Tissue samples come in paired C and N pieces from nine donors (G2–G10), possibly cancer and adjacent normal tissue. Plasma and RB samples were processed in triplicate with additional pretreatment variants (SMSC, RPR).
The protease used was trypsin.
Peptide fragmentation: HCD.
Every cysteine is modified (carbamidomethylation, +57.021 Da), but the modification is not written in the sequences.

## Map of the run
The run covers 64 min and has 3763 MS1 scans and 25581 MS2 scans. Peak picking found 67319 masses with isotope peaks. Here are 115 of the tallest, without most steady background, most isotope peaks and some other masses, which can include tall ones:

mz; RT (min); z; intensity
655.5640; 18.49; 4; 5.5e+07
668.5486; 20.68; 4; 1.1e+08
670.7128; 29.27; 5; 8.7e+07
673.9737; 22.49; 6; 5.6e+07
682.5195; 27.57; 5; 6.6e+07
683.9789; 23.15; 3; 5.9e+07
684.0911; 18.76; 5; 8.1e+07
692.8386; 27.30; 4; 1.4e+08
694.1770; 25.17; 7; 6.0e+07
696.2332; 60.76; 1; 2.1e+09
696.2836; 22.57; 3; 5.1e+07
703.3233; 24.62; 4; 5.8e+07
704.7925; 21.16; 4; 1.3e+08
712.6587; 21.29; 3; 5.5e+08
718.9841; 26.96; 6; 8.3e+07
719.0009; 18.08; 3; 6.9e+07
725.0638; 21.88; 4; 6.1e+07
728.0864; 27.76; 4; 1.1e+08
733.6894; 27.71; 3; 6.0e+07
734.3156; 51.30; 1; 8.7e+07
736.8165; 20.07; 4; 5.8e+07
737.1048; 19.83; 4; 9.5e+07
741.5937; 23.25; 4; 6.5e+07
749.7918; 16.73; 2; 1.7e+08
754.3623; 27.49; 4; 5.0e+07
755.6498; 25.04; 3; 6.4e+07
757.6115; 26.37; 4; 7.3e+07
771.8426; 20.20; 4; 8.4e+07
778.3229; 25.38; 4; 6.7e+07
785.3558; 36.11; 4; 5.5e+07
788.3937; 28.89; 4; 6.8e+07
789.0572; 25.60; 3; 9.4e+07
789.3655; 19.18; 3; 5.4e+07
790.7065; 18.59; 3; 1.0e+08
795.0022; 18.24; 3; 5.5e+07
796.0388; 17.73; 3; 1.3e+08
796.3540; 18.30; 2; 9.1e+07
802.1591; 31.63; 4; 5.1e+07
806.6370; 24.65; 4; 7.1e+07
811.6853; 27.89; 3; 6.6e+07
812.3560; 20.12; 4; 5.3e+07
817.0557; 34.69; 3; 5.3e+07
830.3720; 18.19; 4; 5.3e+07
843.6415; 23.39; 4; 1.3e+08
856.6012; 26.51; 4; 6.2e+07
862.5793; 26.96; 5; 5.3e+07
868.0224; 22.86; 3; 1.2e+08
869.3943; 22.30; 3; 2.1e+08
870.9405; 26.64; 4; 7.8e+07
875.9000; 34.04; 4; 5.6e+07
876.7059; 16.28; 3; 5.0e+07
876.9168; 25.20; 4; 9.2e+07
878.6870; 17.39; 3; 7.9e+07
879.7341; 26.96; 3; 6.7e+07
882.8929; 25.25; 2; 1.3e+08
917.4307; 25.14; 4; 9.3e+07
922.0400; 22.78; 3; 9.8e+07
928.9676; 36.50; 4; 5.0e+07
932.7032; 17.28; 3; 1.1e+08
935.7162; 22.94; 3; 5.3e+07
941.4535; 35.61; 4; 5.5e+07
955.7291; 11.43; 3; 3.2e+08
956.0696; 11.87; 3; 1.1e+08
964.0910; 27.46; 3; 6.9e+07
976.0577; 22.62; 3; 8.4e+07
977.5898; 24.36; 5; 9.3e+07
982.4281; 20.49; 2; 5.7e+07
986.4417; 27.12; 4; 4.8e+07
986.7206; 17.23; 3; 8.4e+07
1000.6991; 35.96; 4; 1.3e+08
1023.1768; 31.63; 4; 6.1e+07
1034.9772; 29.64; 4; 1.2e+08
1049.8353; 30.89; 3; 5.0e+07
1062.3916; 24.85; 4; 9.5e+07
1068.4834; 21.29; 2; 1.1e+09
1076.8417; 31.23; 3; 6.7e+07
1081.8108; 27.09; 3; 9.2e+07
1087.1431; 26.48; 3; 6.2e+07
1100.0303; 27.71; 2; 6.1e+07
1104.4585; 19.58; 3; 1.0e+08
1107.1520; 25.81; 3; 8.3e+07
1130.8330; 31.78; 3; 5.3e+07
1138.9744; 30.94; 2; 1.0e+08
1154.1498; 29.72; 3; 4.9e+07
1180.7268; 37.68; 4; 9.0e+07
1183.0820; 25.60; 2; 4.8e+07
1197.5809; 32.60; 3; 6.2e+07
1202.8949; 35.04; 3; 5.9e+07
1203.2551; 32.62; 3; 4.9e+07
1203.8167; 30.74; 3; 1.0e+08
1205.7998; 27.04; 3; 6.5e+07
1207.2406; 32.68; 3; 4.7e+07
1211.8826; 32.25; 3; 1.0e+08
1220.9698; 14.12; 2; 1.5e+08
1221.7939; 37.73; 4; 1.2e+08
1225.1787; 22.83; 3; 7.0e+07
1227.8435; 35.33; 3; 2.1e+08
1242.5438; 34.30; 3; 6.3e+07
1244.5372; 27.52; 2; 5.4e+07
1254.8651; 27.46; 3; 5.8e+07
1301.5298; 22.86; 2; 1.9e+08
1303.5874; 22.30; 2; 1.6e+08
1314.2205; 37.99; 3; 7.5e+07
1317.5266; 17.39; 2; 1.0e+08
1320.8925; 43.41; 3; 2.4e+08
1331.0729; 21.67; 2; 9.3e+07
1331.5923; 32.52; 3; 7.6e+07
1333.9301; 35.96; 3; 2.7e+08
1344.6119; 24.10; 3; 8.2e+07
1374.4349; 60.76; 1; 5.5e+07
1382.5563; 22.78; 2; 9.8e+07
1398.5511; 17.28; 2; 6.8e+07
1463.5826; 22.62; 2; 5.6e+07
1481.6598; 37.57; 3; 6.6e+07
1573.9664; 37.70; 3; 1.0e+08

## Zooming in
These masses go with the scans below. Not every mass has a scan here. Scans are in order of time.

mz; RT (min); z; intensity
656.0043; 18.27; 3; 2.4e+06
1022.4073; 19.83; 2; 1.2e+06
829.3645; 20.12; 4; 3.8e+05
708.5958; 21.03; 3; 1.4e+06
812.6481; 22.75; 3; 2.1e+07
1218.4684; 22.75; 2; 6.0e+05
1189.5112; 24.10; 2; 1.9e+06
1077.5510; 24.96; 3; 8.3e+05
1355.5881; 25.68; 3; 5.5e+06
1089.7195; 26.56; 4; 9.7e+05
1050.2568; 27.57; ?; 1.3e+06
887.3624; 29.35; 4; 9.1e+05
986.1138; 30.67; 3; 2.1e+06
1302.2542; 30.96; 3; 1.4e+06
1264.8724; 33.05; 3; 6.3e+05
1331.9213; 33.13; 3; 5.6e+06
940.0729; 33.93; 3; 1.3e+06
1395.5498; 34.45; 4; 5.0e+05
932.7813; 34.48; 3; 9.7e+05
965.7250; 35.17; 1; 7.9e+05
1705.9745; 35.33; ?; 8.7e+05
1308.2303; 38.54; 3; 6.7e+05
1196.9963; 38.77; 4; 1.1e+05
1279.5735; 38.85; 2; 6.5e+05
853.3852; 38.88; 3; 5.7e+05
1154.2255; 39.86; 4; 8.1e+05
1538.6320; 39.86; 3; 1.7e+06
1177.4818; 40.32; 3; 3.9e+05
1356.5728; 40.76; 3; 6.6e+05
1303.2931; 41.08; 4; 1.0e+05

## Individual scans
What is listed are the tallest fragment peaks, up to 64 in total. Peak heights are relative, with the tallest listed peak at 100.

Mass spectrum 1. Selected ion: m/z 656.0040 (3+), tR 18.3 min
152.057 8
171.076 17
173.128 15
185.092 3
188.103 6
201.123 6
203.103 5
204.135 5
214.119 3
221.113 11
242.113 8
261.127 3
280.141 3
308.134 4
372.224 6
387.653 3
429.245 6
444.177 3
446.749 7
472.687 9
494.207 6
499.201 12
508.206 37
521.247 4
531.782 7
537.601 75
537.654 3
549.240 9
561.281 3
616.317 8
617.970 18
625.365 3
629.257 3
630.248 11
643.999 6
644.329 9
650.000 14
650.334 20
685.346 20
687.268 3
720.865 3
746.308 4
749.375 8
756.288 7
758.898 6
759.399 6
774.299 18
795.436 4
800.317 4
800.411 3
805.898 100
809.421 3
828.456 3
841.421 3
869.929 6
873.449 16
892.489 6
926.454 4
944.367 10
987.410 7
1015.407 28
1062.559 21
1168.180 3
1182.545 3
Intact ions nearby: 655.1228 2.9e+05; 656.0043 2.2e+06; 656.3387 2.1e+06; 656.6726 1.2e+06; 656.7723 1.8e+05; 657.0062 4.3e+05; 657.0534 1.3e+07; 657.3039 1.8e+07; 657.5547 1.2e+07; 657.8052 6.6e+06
Best match: TVATTRPTPHPTGAQTQTT
Estimated confidence: strong, 85%
Identified fragments: {"173.128": "a2", "201.123": "b2", "203.103": "y2-H2O", "221.113": "y2", "521.247": "y10++", "531.782": "b10++", "561.281": "PHPTGA internal", "650.000": "parent-H2O+++", "650.334": "parent-NH3+++", "758.898": "b15++", "759.399": "b15++ M+1", "800.411": "b16-H2O++", "809.421": "b16++", "828.456": "b8", "873.449": "b17++", "1062.559": "b10"}

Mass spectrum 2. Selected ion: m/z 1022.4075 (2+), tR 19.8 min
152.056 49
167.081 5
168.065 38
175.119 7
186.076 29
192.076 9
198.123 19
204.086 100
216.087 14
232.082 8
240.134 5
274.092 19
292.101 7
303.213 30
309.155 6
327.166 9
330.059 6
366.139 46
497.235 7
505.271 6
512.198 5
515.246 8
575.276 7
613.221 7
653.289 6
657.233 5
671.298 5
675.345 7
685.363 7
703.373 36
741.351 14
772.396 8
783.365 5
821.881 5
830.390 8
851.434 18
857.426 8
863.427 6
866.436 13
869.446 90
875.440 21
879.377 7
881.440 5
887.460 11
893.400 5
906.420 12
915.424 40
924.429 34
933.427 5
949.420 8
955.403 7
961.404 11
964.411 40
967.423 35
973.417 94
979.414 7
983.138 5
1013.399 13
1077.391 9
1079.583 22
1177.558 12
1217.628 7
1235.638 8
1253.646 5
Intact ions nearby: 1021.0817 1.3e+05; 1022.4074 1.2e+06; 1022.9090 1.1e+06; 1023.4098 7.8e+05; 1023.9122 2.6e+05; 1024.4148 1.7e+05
Best match: TSS(ph)KES(ph)SPIPS(ph)PTSDRK
Estimated confidence: weak, 40%
Other contenders: TSS(ph)KESS(ph)PIPS(ph)PTSDRK (very weak, 25%); T(ph)SSKES(ph)SPIPS(ph)PTSDRK (very weak, 10%); TS(ph)SKES(ph)SPIPS(ph)PTSDRK (very weak, 5%)
The doubt is over which residue is modified.
Identified fragments, assuming the first: {"303.213": "y2", "505.271": "y4", "515.246": "b5-H3PO4", "613.221": "b5", "685.363": "y6-H2O", "703.373": "y6", "772.396": "y7-H3PO4", "869.446": "y8-H3PO4", "879.377": "y15-H3PO4++", "949.420": "y8-H2O", "967.423": "y8", "973.417": "parent-H3PO4++", "979.414": "b9-H3PO4", "1013.399": "parent-H2O++", "1077.391": "b9", "1079.583": "y10-H3PO4", "1177.558": "y10"}

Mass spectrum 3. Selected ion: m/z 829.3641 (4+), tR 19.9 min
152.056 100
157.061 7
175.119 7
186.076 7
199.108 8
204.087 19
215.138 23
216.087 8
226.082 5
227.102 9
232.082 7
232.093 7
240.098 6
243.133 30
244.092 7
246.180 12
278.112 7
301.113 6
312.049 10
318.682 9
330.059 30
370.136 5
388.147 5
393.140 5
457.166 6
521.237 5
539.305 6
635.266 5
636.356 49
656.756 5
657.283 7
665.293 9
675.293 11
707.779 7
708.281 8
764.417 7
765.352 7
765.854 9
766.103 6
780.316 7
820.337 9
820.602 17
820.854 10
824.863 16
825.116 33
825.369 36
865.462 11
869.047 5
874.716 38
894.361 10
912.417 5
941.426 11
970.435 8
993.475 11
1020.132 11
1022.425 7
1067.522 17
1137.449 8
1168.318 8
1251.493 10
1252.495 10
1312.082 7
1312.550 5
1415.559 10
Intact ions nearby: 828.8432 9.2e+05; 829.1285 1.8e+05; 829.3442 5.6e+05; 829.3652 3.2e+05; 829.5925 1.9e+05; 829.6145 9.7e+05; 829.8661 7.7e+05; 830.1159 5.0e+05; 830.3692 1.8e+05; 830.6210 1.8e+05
Best match: SGSSSSSIPESQSNHSN(deam)QSDSGVSDTQPAGHVR
Estimated confidence: weak, 40%
Other contenders: SGSSSSSIPESQSN(deam)HSNQSDSGVSDTQPAGHVR (weak, 40%)
The doubt is over which residue is modified.
Identified fragments, assuming the first: {"175.119": "y1", "232.093": "b3", "301.113": "b4-H2O", "318.682": "y6++", "388.147": "b5-H2O", "539.305": "y5", "636.356": "y6", "675.293": "b8-H2O", "764.417": "y7", "824.863": "parent-H2O++++", "825.116": "parent-NH3++++", "825.369": "parent-NH3++++ M+1", "865.462": "y8", "874.716": "y25+++", "912.417": "y26+++", "941.426": "y27+++", "970.435": "y28+++", "1067.522": "y10"}

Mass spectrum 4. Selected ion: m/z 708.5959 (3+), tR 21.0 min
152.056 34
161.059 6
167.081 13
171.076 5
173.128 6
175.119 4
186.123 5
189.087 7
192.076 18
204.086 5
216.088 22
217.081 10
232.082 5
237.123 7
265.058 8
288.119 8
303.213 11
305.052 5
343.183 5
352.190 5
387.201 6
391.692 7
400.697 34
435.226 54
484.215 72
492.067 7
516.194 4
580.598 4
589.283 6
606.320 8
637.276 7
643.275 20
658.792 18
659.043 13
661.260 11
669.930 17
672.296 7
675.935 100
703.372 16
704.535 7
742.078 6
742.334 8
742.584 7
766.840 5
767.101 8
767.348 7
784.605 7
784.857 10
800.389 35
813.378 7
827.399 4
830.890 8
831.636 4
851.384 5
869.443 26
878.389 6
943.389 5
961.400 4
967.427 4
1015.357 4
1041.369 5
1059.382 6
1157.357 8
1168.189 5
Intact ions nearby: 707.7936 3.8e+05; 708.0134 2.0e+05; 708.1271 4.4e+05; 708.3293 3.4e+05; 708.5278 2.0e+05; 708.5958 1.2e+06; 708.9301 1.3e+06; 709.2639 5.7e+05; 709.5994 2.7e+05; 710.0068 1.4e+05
Best match: TSS(ph)KES(ph)S(ph)PIPS(ph)PTSDRK
Estimated confidence: very weak, 30%
Other contenders: TS(ph)S(ph)KESS(ph)PIPS(ph)PTSDRK (very weak, 10%); TS(ph)SKES(ph)S(ph)PIPS(ph)PTSDRK (very weak, 10%); T(ph)SS(ph)KESS(ph)PIPS(ph)PTSDRK (very weak, 10%)
The doubt is over which residue is modified.
Identified fragments, assuming the first: {"171.076": "b2-H2O", "189.087": "b2", "265.058": "S(ph)P internal", "303.213": "y2", "343.183": "y6-H2O++", "352.190": "y6++", "435.226": "y8-H3PO4++", "484.215": "y8++", "589.283": "y10++", "606.320": "y5", "675.935": "parent-H3PO4+++", "703.372": "y6", "869.443": "y8-H3PO4", "967.427": "y8", "1059.382": "b9-H3PO4", "1157.357": "b9"}

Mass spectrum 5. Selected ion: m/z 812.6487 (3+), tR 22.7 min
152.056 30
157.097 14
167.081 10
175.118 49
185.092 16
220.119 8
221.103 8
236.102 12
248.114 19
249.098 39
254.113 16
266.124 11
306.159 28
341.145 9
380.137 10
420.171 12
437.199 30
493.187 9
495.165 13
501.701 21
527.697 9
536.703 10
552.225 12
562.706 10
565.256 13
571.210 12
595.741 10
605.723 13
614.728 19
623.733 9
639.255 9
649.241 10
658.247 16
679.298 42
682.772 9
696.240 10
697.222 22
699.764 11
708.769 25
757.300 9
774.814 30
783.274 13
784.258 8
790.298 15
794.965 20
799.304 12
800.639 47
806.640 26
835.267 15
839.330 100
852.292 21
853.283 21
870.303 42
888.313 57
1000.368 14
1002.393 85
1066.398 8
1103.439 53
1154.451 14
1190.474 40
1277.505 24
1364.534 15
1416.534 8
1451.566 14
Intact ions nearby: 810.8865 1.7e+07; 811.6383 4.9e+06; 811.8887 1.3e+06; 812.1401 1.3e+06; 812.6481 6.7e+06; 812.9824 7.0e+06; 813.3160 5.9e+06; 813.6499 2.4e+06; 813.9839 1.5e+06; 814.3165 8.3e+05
Best match: QHMDSDSSPSSSSTYCNQMMR
Estimated confidence: very strong, 99%
Identified fragments: {"157.097": "SP-CO internal", "167.081": "SP-H2O internal", "175.118": "y1", "185.092": "SP internal", "248.114": "b2-H2O", "249.098": "b2-NH3", "266.124": "b2", "306.159": "y2", "380.137": "b3-NH3", "420.171": "y6++", "437.199": "y3", "493.187": "b9++", "495.165": "b4-NH3", "501.701": "y7++", "527.697": "b10-H2O++", "536.703": "b10++", "552.225": "y8++", "565.256": "y4", "571.210": "b11-H2O++", "595.741": "y9++", "614.728": "b12-H2O++", "623.733": "b12++", "639.255": "y10++", "658.247": "b13-H2O++", "679.298": "y5", "682.772": "y11++", "696.240": "b6-H2O", "697.222": "b6-NH3", "708.769": "b14-H2O++", "774.814": "y13++", "783.274": "b7-H2O", "784.258": "b7-NH3", "790.298": "b15-H2O++", "799.304": "b15++", "806.640": "parent-H2O+++", "839.330": "y6", "870.303": "b8-H2O", "888.313": "b8", "1000.368": "b18++", "1002.393": "y7", "1103.439": "y8", "1190.474": "y9", "1277.505": "y10", "1364.534": "y11", "1416.534": "b14-H2O", "1451.566": "y12"}

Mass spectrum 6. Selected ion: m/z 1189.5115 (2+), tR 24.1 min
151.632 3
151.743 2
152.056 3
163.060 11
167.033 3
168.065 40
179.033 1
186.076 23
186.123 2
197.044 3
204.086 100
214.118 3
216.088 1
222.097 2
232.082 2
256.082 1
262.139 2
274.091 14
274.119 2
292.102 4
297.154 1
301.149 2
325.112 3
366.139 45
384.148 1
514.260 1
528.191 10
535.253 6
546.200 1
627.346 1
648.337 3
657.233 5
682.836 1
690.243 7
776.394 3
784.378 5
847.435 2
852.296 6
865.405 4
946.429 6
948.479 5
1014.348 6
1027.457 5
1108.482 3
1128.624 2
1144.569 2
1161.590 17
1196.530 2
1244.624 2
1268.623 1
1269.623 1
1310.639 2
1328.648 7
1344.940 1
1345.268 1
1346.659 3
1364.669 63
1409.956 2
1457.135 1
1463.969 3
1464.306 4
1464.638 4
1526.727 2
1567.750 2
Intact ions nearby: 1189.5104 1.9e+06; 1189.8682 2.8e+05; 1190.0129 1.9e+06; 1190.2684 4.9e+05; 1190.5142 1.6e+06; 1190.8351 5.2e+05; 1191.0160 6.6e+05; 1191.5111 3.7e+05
Best match: NVTAQICIDK carrying about 1216 Da of N-glycan of unsettled composition
Estimated confidence: strong, 90%
Identified fragments: {"168.065": "ox HexNAc-2H2O", "186.076": "ox HexNAc-H2O", "186.123": "a2", "204.086": "ox HexNAc", "214.118": "b2", "262.139": "y2", "274.119": "IC internal", "297.154": "b3-H2O", "301.149": "TAQ internal", "366.139": "ox HexHexNAc", "514.260": "b5", "528.191": "ox Hex2HexNAc", "535.253": "y4", "627.346": "b6", "648.337": "y5", "682.836": "Y1++", "776.394": "y6", "784.378": "Y2++", "847.435": "y7", "865.405": "Y3++", "946.429": "Y4++", "948.479": "y8", "1027.457": "Y5++", "1161.590": "Y0", "1364.669": "Y1", "1567.750": "Y2"}

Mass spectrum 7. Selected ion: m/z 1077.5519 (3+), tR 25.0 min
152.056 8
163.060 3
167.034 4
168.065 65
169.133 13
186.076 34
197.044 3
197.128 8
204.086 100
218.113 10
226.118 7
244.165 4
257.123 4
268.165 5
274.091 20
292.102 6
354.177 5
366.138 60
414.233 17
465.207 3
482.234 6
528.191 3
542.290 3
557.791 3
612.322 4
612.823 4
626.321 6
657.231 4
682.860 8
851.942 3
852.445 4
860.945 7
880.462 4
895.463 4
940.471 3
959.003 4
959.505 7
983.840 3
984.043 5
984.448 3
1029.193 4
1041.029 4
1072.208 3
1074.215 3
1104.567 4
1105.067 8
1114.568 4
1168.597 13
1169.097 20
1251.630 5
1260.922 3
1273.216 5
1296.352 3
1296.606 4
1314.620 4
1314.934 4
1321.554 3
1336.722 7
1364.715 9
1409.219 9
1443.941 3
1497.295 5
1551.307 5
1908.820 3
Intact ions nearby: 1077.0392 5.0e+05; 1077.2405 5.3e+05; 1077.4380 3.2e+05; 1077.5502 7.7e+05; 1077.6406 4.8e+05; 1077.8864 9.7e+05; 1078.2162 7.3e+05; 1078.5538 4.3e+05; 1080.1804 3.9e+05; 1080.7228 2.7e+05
Best match: RPLEQQQPHHIPTSAPVYQQPQQQPVAQ
Estimated confidence: strong, 90%
Identified fragments: {"218.113": "y2", "268.165": "APV internal", "354.177": "QQP internal", "414.233": "y4", "482.234": "QQQP internal", "542.290": "y5", "557.791": "b9++", "626.321": "b10++", "682.860": "b11++", "851.942": "b15-H2O++", "852.445": "b15-H2O++ M+1", "860.945": "b15++", "880.462": "b7", "895.463": "y8", "959.003": "b17++", "959.505": "b8-H2O", "1104.567": "b19++", "1105.067": "b19++ M+1", "1114.568": "b9", "1168.597": "b20++", "1169.097": "b20++ M+1", "1251.630": "b10", "1336.722": "a11", "1364.715": "b11", "1409.219": "b24++"}

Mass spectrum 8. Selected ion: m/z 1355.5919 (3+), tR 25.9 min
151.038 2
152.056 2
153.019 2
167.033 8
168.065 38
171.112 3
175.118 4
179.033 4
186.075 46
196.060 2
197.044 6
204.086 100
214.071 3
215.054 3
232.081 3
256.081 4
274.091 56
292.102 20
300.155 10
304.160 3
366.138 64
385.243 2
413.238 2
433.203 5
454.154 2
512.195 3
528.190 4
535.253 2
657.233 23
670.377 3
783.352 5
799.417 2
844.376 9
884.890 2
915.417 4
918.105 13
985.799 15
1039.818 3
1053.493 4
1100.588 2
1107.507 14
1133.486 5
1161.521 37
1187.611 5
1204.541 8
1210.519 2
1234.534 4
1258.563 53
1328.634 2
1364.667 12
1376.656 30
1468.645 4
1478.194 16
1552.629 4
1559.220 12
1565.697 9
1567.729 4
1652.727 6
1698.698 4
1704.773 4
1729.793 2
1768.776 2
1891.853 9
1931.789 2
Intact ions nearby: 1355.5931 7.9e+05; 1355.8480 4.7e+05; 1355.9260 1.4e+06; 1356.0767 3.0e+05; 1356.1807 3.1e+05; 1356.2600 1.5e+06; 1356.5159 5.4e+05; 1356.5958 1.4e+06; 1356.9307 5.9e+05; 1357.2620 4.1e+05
Best match: IGEIKEETTVSPPHTSMAPAQDEER with O-linked sugar of composition HexNAc2Hex2NeuAc2 (+1312.455 Da) (unlocalised)
Estimated confidence: strong, 90%
Identified fragments: {"168.065": "ox HexNAc-2H2O", "171.112": "b2", "175.118": "y1", "186.075": "ox HexNAc-H2O", "204.086": "ox HexNAc", "274.091": "ox NeuAc-H2O", "292.102": "ox NeuAc", "300.155": "b3", "304.160": "y2", "366.138": "ox HexHexNAc", "385.243": "a4", "413.238": "b4", "433.203": "y3", "528.190": "ox Hex2HexNAc", "657.233": "ox HexHexNAcNeuAc", "670.377": "b6", "783.352": "y14++", "799.417": "b7", "844.376": "y7", "915.417": "y8", "918.105": "Y0+++", "985.799": "Y1+++", "1100.588": "b10", "1133.486": "y10", "1187.611": "b11", "1234.534": "y11", "1376.656": "Y0++", "1468.645": "y13", "1478.194": "Y1++", "1565.697": "y14", "1652.727": "y15"}

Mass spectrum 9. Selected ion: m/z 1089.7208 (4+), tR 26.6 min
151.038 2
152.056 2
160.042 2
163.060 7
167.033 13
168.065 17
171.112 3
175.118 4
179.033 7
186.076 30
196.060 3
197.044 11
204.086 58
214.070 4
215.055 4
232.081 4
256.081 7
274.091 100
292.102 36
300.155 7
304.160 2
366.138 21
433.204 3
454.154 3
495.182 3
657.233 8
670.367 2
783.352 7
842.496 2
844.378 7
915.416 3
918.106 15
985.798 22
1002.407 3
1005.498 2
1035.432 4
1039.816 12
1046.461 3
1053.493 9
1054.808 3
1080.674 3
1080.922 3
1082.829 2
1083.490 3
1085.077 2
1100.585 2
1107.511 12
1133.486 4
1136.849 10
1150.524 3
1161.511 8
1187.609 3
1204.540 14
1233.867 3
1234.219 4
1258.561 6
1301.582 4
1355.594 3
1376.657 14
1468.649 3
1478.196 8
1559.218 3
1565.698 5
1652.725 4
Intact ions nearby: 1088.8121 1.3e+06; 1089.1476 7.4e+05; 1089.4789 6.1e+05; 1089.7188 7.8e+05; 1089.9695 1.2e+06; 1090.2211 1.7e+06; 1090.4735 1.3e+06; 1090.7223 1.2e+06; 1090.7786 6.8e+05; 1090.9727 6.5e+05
Best match: IGEIKEETTVSPPHTSMAPAQDEER and O-linked sugar of composition HexNAc2Hex2NeuAc3 (+1603.551 Da), position not fixed by the fragments
Estimated confidence: strong, 90%
Identified fragments: {"168.065": "ox HexNAc-2H2O", "171.112": "b2", "175.118": "y1", "186.076": "ox HexNAc-H2O", "204.086": "ox HexNAc", "274.091": "ox NeuAc-H2O", "292.102": "ox NeuAc", "300.155": "b3", "304.160": "y2", "366.138": "ox HexHexNAc", "433.204": "y3", "657.233": "ox HexHexNAcNeuAc", "670.367": "b6", "783.352": "y14++", "844.378": "y7", "915.416": "y8", "918.106": "Y0+++", "985.798": "Y1+++", "1046.461": "y9", "1100.585": "b10", "1133.486": "y10", "1187.609": "b11", "1376.657": "Y0++", "1468.649": "y13", "1478.196": "Y1++", "1565.698": "y14", "1652.725": "y15"}

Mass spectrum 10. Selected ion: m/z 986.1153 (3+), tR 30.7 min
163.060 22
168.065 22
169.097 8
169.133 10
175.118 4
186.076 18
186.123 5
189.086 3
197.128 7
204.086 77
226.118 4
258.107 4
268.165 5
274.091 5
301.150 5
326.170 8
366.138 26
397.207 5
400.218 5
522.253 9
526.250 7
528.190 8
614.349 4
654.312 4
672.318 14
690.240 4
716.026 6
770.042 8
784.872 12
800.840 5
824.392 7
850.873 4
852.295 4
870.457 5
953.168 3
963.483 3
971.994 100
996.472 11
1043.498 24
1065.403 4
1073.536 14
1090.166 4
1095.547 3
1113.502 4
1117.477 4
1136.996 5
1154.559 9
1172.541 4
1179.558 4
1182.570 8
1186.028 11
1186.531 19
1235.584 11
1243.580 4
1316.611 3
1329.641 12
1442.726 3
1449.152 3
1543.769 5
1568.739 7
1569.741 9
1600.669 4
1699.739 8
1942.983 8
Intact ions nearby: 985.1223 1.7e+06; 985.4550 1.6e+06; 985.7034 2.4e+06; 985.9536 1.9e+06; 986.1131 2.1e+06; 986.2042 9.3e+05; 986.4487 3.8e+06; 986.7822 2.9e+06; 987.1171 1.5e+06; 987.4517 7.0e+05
Best match: GKDVTIFSVGVYNAN(HexNAc2Hex5)R
Estimated confidence: strong, 90%
Identified fragments: {"168.065": "ox HexNAc-2H2O", "169.097": "b2-NH3", "175.118": "y1", "186.076": "ox HexNAc-H2O", "186.123": "b2", "204.086": "ox HexNAc", "301.150": "b3", "366.138": "ox HexHexNAc", "400.218": "b4", "528.190": "ox Hex2HexNAc", "614.349": "b6", "716.026": "Y2+++", "770.042": "Y3+++", "870.457": "Y0++", "971.994": "Y1++", "1073.536": "Y2++", "1154.559": "Y3++", "1235.584": "Y4++", "1316.611": "Y5++", "1942.983": "Y1"}

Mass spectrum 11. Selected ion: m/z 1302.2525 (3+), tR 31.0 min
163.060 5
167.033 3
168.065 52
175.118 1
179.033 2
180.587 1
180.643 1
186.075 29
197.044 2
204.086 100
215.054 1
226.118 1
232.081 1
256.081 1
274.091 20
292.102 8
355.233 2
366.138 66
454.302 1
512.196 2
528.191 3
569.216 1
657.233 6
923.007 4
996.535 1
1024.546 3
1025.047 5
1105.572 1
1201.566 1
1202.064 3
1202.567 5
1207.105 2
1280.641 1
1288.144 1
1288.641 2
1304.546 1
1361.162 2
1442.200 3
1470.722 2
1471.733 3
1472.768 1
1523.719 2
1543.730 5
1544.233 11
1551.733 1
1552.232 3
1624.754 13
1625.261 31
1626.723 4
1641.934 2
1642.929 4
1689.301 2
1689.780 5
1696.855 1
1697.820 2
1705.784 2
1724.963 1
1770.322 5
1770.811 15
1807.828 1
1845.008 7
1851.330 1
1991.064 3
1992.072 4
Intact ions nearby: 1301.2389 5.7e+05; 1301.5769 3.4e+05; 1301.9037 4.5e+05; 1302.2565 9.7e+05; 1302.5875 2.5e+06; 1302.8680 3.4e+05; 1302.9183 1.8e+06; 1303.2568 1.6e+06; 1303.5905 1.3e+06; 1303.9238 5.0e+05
Best match: no peptide assigned

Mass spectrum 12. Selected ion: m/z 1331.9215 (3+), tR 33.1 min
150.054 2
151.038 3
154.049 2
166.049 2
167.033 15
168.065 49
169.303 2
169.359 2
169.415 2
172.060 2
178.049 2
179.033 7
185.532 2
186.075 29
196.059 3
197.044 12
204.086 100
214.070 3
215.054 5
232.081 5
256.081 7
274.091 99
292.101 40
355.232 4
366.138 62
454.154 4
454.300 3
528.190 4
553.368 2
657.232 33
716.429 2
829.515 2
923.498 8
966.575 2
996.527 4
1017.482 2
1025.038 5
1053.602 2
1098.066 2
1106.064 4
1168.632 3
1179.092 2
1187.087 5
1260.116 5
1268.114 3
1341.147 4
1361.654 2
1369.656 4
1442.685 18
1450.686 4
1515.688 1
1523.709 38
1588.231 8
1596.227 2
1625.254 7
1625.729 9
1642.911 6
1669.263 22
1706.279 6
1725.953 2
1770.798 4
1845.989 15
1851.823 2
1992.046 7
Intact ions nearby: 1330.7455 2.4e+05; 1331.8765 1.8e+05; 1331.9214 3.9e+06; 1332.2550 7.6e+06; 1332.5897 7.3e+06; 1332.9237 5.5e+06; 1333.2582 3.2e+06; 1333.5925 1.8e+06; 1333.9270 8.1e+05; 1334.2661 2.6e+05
Best match: not identified

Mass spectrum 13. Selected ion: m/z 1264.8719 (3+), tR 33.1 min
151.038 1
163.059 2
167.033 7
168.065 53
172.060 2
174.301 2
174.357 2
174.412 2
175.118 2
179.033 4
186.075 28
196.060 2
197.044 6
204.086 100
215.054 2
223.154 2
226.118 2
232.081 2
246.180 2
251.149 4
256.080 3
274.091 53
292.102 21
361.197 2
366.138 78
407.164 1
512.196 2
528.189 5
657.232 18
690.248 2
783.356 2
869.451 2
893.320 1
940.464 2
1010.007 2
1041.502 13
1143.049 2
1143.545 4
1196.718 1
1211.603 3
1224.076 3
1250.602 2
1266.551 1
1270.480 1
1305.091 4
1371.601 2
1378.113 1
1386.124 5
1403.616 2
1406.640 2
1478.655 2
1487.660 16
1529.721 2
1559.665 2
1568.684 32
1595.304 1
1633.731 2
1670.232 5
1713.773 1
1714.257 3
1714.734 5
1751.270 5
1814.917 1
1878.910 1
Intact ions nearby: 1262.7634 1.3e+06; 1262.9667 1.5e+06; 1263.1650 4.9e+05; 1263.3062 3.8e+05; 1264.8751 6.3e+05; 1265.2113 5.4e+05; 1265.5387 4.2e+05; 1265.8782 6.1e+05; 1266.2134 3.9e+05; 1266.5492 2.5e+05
Best match: HLQTFLENITSSM(ox)DVK, glycosylated (about 1914 Da of glycan, composition uncertain)
Estimated confidence: strong, 90%
Identified fragments: {"168.065": "ox HexNAc-2H2O", "186.075": "ox HexNAc-H2O", "204.086": "ox HexNAc", "223.154": "a2", "246.180": "y2", "251.149": "b2", "274.091": "ox NeuAc-H2O", "292.102": "ox NeuAc", "361.197": "b3-H2O", "366.138": "ox HexHexNAc", "528.189": "ox Hex2HexNAc", "657.232": "ox HexHexNAcNeuAc", "783.356": "y7", "869.451": "b7", "1041.502": "Y1++", "1143.049": "Y2++", "1143.545": "Y2++ M+1", "1224.076": "Y3++", "1305.091": "Y4++", "1386.124": "Y5++", "1633.731": "b14", "1878.910": "Y0"}

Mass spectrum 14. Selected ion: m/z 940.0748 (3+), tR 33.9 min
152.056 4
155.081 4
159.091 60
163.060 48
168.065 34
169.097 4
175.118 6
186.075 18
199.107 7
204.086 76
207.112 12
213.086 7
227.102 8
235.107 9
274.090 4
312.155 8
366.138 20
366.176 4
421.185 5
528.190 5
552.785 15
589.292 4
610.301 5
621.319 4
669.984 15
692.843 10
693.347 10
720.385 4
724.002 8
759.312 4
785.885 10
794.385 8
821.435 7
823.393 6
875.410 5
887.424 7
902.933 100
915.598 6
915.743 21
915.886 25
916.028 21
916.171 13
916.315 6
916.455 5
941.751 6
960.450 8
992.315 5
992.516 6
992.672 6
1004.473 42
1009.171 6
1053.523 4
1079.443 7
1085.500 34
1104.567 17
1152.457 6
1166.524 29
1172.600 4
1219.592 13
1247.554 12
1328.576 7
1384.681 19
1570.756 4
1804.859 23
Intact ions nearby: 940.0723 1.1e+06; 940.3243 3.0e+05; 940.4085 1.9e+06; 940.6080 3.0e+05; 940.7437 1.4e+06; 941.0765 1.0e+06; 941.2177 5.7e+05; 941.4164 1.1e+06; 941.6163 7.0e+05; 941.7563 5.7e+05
Best match: AYWPDVIHSFPN(HexNAc2Hex5)R
Estimated confidence: strong, 90%
Identified fragments: {"159.091": "immonium W", "168.065": "ox HexNAc-2H2O", "175.118": "y1", "186.075": "ox HexNAc-H2O", "204.086": "ox HexNAc", "207.112": "a2", "213.086": "PD internal", "235.107": "b2", "312.155": "PDV internal", "366.138": "ox HexHexNAc", "421.185": "b3", "528.190": "ox Hex2HexNAc", "669.984": "Y2+++", "724.002": "Y3+++", "902.933": "Y1++", "1004.473": "Y2++", "1085.500": "Y3++", "1166.524": "Y4++", "1247.554": "Y5++", "1804.859": "Y1"}

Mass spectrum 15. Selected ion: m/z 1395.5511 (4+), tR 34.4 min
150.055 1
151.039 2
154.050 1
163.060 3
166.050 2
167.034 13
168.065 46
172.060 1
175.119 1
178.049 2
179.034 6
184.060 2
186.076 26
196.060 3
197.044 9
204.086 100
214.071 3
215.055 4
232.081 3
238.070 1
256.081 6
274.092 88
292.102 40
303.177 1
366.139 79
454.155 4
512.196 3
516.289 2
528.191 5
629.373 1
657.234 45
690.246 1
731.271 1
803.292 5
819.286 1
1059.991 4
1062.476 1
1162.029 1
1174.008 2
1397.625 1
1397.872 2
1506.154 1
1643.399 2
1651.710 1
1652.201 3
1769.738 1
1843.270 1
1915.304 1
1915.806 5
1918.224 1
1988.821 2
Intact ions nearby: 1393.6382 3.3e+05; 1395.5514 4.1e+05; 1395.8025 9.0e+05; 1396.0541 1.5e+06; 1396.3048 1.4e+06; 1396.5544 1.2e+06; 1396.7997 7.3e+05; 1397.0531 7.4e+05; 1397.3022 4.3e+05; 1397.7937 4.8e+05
Best match: unassigned

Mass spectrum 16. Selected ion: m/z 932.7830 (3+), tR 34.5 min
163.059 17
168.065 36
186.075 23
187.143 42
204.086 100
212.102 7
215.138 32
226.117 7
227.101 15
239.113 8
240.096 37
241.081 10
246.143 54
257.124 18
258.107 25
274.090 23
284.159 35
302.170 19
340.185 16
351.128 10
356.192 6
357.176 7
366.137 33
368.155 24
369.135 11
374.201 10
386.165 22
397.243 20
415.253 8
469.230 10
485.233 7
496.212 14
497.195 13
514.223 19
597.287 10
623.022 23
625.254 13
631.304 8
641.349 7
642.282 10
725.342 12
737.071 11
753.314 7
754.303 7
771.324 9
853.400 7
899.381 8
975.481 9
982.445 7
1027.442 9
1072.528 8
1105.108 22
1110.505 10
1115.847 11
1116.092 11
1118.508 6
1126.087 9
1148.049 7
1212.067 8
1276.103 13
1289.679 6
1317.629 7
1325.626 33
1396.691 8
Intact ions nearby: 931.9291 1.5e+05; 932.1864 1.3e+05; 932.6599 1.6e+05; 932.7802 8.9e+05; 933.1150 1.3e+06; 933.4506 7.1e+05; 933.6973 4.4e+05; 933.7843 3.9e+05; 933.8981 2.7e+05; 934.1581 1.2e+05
Best match: TLSLPELEQQQEQQQEQQQEQVQ
Estimated confidence: strong, 90%
Identified fragments: {"187.143": "a2", "215.138": "b2", "246.143": "y2", "284.159": "b3-H2O", "302.170": "b3", "340.185": "LPE internal", "356.192": "y3-H2O", "357.176": "y3-NH3", "368.155": "EQQ-H2O internal", "374.201": "y3", "386.165": "EQQ internal", "397.243": "b4-H2O", "415.253": "b4", "469.230": "PELE internal", "485.233": "y4-H2O", "514.223": "EQQQ internal", "597.287": "PELEQ internal", "631.304": "y5", "641.349": "b6", "725.342": "PELEQQ internal", "1396.691": "b12"}

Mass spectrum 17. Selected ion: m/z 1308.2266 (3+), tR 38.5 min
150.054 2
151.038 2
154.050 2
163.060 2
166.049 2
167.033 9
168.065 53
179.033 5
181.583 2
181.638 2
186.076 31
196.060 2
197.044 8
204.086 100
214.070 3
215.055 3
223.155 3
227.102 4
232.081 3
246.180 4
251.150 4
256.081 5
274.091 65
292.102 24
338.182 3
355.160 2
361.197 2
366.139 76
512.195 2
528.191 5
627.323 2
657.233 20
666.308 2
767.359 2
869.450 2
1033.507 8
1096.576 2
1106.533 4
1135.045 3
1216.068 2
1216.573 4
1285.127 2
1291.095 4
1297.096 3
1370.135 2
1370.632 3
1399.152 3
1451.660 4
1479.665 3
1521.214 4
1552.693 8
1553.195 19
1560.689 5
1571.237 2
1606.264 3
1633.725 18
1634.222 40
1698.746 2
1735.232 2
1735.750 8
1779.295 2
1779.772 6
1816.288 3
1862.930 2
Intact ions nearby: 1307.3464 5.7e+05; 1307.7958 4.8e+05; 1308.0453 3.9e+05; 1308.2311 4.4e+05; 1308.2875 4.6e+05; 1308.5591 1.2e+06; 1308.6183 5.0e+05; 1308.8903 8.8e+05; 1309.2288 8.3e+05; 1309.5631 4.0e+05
Best match: HLQTFLEN(HexNAc4Hex5Fuc1NeuAc1)ITSSMDVK
Estimated confidence: strong, 90%
Identified fragments: {"168.065": "ox HexNAc-2H2O", "186.076": "ox HexNAc-H2O", "204.086": "ox HexNAc", "223.155": "a2", "246.180": "y2", "251.150": "b2", "274.091": "ox NeuAc-H2O", "292.102": "ox NeuAc", "361.197": "b3-H2O", "366.139": "ox HexHexNAc", "512.195": "ox HexHexNAcFuc", "528.191": "ox Hex2HexNAc", "627.323": "b5", "657.233": "ox HexHexNAcNeuAc", "666.308": "y6", "767.359": "y7", "869.450": "b7", "1033.507": "Y1++", "1096.576": "b9", "1106.533": "Y1+Fuc++", "1135.045": "Y2++", "1216.068": "Y3++", "1216.573": "Y3++ M+1", "1297.096": "Y4++", "1862.930": "Y0"}

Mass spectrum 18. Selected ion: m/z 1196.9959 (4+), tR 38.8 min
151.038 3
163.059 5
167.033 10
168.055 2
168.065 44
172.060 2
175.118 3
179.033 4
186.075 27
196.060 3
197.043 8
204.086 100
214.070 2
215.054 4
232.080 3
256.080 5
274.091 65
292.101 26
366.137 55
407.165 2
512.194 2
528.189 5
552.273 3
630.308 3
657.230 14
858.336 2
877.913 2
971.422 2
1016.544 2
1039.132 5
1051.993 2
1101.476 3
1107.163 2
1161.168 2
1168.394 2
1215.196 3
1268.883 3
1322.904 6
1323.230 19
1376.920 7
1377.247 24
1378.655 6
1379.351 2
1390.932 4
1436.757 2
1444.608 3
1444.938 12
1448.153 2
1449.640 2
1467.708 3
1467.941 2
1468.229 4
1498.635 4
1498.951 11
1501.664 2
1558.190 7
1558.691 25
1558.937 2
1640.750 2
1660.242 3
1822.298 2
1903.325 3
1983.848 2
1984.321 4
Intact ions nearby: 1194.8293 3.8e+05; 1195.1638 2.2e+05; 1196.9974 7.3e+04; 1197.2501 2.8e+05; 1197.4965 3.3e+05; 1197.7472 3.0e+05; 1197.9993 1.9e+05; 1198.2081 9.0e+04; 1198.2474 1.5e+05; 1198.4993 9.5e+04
Best match: DAQQDYHLEYAMENSTHTIIEFTR, glycosylated (about 1873 Da of glycan, composition uncertain)
Estimated confidence: strong, 90%
Identified fragments: {"168.065": "ox HexNAc-2H2O", "175.118": "y1", "186.075": "ox HexNAc-H2O", "204.086": "ox HexNAc", "274.091": "ox NeuAc-H2O", "292.101": "ox NeuAc", "366.137": "ox HexHexNAc", "528.189": "ox Hex2HexNAc", "552.273": "y4", "657.230": "ox HexHexNAcNeuAc", "858.336": "b7", "971.422": "b8", "1016.544": "y8", "1039.132": "Y1+++", "1268.883": "Y5+++", "1558.190": "Y1++", "1558.691": "Y1++ M+1"}

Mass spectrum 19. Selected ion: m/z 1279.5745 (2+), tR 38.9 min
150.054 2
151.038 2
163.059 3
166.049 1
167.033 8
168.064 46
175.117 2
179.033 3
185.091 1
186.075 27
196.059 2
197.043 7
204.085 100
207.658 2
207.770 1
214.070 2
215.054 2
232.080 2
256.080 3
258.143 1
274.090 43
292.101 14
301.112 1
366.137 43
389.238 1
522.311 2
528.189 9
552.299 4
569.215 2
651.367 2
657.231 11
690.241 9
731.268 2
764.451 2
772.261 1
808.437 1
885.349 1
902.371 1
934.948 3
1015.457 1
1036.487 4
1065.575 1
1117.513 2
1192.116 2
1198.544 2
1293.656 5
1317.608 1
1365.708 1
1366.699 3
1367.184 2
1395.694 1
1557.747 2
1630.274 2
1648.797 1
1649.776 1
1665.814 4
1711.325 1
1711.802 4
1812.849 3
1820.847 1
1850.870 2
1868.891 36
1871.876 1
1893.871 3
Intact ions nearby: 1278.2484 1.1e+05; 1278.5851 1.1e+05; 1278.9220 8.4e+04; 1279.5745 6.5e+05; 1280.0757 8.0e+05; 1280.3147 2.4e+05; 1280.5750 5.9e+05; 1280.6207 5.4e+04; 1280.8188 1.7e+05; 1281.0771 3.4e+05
Best match: DNATEEEILVYLEK with an N-glycan of about 892 Da, composition not settled
Estimated confidence: strong, 90%
Identified fragments: {"168.064": "ox HexNAc-2H2O", "186.075": "ox HexNAc-H2O", "204.085": "ox HexNAc", "258.143": "y2-H2O", "301.112": "b3", "366.137": "ox HexHexNAc", "389.238": "y3", "528.189": "ox Hex2HexNAc", "552.299": "y4", "651.367": "y5", "764.451": "y6", "772.261": "b7-NH3", "885.349": "b8-NH3", "902.371": "b8", "934.948": "Y1++", "1015.457": "b9", "1036.487": "Y2++", "1117.513": "Y3++", "1198.544": "Y4++", "1365.708": "y11", "1665.814": "Y0", "1868.891": "Y1"}

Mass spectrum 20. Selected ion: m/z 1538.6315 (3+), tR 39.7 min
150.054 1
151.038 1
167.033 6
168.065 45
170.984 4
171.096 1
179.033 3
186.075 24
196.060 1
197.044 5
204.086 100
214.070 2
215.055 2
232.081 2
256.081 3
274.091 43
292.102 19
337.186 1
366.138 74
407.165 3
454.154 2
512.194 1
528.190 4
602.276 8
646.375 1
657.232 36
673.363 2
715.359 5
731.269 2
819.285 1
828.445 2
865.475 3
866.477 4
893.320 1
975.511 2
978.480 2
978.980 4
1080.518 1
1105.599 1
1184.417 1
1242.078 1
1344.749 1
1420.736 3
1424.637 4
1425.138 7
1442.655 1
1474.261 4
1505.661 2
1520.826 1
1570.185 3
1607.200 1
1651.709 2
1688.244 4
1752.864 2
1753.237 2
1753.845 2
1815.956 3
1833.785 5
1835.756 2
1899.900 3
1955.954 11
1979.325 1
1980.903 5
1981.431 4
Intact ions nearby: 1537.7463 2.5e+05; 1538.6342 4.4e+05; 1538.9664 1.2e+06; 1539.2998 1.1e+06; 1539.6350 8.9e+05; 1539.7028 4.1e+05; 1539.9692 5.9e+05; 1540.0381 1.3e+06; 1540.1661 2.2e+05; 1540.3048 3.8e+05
Best match: YTGNASALFILPDQDK with an N-glycan of about 2861 Da, composition not settled
Estimated confidence: strong, 90%
Identified fragments: {"168.065": "ox HexNAc-2H2O", "186.075": "ox HexNAc-H2O", "204.086": "ox HexNAc", "274.091": "ox NeuAc-H2O", "292.102": "ox NeuAc", "366.138": "ox HexHexNAc", "528.190": "ox Hex2HexNAc", "602.276": "y5", "657.232": "ox HexHexNAcNeuAc", "715.359": "y6", "828.445": "y7", "975.511": "y8", "978.480": "Y1++", "978.980": "Y1++ M+1", "1242.078": "Y4++", "1752.864": "Y0", "1955.954": "Y1"}

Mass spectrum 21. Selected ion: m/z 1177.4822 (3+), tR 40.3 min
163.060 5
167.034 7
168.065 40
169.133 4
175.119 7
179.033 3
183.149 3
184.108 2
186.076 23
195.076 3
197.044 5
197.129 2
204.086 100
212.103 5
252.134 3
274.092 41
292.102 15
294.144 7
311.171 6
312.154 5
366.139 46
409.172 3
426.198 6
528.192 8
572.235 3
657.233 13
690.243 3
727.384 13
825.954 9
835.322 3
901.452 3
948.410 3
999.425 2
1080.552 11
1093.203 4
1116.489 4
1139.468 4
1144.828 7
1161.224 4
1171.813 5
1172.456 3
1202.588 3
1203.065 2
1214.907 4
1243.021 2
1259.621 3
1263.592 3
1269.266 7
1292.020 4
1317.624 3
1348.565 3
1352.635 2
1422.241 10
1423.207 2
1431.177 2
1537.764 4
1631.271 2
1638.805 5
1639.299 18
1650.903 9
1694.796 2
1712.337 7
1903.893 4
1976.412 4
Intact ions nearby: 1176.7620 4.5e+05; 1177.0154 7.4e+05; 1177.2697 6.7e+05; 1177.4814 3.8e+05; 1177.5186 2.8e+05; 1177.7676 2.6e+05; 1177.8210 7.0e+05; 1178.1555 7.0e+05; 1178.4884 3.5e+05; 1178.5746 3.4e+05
Best match: NPVDYMDLPFSSS(ph)PSRS(ph)ATAS(ph)PQQPQAQQR
Estimated confidence: very weak, 20%
Other contenders: NPVDYMDLPFSSS(ph)PS(ph)RSATAS(ph)PQQPQAQQR (very weak, 15%); NPVDYMDLPFSSS(ph)PSRSAT(ph)AS(ph)PQQPQAQQR (very weak, 10%); NPVDYMDLPFS(ph)SSPSRS(ph)ATAS(ph)PQQPQAQQR (very weak, 5%)
The doubt is over which residue is modified.
Identified fragments, assuming the first: {"175.119": "y1", "184.108": "a2", "195.076": "b2-NH3", "212.103": "b2", "294.144": "b3-NH3", "311.171": "b3", "409.172": "b4-NH3", "426.198": "b4", "572.235": "b5-NH3", "727.384": "y6", "835.322": "b7", "948.410": "b8", "999.425": "y17++", "1080.552": "y9", "1139.468": "y29+++", "1144.828": "parent-H3PO4+++", "1171.813": "parent-NH3+++", "1292.020": "y22++", "1348.565": "y23++"}

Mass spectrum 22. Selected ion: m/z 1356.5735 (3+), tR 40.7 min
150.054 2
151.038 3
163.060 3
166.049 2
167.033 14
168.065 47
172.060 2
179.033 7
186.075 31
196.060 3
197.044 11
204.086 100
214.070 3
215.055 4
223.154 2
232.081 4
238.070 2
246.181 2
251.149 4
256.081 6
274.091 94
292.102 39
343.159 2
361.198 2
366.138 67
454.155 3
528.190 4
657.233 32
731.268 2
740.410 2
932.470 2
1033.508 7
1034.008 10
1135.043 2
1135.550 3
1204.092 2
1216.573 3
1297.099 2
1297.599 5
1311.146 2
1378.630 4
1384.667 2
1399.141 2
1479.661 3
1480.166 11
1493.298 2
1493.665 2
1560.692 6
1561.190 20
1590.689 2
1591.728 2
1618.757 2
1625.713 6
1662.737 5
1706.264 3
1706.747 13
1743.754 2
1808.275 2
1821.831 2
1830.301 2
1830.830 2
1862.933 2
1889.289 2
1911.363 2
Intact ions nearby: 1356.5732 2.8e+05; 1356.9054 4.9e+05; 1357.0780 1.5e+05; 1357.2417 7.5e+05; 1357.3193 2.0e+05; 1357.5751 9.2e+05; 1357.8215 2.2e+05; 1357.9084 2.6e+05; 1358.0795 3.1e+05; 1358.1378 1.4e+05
Best match: HLQTFLENITSSMDVK plus an N-glycan near 2205 Da; its composition is open
Estimated confidence: strong, 90%
Identified fragments: {"168.065": "ox HexNAc-2H2O", "186.075": "ox HexNAc-H2O", "204.086": "ox HexNAc", "223.154": "a2", "246.181": "y2", "251.149": "b2", "274.091": "ox NeuAc-H2O", "292.102": "ox NeuAc", "361.198": "b3-H2O", "366.138": "ox HexHexNAc", "528.190": "ox Hex2HexNAc", "657.233": "ox HexHexNAcNeuAc", "740.410": "b6", "1033.508": "Y1++", "1034.008": "Y1++ M+1", "1135.043": "Y2++", "1135.550": "Y2++ M+1", "1297.099": "Y4++", "1297.599": "Y4++ M+1", "1862.933": "Y0"}

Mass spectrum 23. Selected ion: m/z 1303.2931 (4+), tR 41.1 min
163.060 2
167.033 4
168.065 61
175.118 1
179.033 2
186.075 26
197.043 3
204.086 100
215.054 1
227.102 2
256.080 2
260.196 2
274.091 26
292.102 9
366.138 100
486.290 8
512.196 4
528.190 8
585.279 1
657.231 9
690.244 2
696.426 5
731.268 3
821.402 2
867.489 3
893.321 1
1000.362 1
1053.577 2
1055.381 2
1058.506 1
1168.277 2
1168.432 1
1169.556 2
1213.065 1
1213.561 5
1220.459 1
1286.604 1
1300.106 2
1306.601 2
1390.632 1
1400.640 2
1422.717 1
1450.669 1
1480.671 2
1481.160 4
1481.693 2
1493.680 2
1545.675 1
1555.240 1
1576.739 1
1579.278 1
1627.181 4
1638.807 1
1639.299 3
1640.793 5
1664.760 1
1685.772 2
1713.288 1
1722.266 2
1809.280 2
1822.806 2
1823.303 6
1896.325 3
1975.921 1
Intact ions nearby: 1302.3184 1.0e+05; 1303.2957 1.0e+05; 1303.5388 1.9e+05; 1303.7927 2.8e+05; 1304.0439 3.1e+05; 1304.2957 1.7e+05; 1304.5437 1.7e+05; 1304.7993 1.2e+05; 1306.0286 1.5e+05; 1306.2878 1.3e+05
Best match: no reliable match

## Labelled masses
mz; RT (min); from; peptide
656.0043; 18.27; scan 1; TVATTRPTPHPTGAQTQTT
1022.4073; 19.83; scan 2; TSS(ph)KES(ph)SPIPS(ph)PTSDRK (only a guess)
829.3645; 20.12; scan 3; SGSSSSSIPESQSNHSN(deam)QSDSGVSDTQPAGHVR (only a guess)
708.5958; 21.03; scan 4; TSS(ph)KES(ph)S(ph)PIPS(ph)PTSDRK (only a guess)
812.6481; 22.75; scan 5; QHMDSDSSPSSSSTYCNQMMR
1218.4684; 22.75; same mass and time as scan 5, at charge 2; QHMDSDSSPSSSSTYCNQMMR
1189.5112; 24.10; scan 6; NVTAQICIDK plus an N-glycan near 1216 Da; its composition is open
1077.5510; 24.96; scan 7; RPLEQQQPHHIPTSAPVYQQPQQQPVAQ
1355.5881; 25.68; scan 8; IGEIKEETTVSPPHTSMAPAQDEER plus O-linked sugar of composition HexNAc2Hex2NeuAc2 (+1312.455 Da), site not determined
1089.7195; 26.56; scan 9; IGEIKEETTVSPPHTSMAPAQDEER plus O-linked sugar of composition HexNAc2Hex2NeuAc3 (+1603.551 Da), site not determined
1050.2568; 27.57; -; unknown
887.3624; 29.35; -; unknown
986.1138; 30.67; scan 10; GKDVTIFSVGVYNAN(HexNAc2Hex5)R
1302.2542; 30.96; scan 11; unknown
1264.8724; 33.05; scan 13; HLQTFLENITSSM(ox)DVK plus an N-glycan near 1914 Da; its composition is open
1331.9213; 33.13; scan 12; unknown
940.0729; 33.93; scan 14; AYWPDVIHSFPN(HexNAc2Hex5)R
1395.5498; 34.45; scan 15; unknown
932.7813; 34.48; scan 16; TLSLPELEQQQEQQQEQQQEQVQ
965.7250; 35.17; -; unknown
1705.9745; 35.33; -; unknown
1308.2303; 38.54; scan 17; HLQTFLEN(HexNAc4Hex5Fuc1NeuAc1)ITSSMDVK
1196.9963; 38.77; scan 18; DAQQDYHLEYAMENSTHTIIEFTR carrying about 1873 Da of N-glycan of unsettled composition
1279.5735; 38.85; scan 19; DNATEEEILVYLEK carrying about 892 Da of N-glycan of unsettled composition
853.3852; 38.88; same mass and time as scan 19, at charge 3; DNATEEEILVYLEK plus an N-glycan near 892 Da; its composition is open
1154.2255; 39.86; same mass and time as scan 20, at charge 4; YTGNASALFILPDQDK carrying about 2861 Da of N-glycan of unsettled composition
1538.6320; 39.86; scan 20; YTGNASALFILPDQDK plus an N-glycan near 2861 Da; its composition is open
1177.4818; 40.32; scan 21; NPVDYMDLPFSSS(ph)PSRS(ph)ATAS(ph)PQQPQAQQR (only a guess)
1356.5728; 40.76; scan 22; HLQTFLENITSSMDVK plus an N-glycan near 2205 Da; its composition is open
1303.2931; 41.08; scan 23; unknown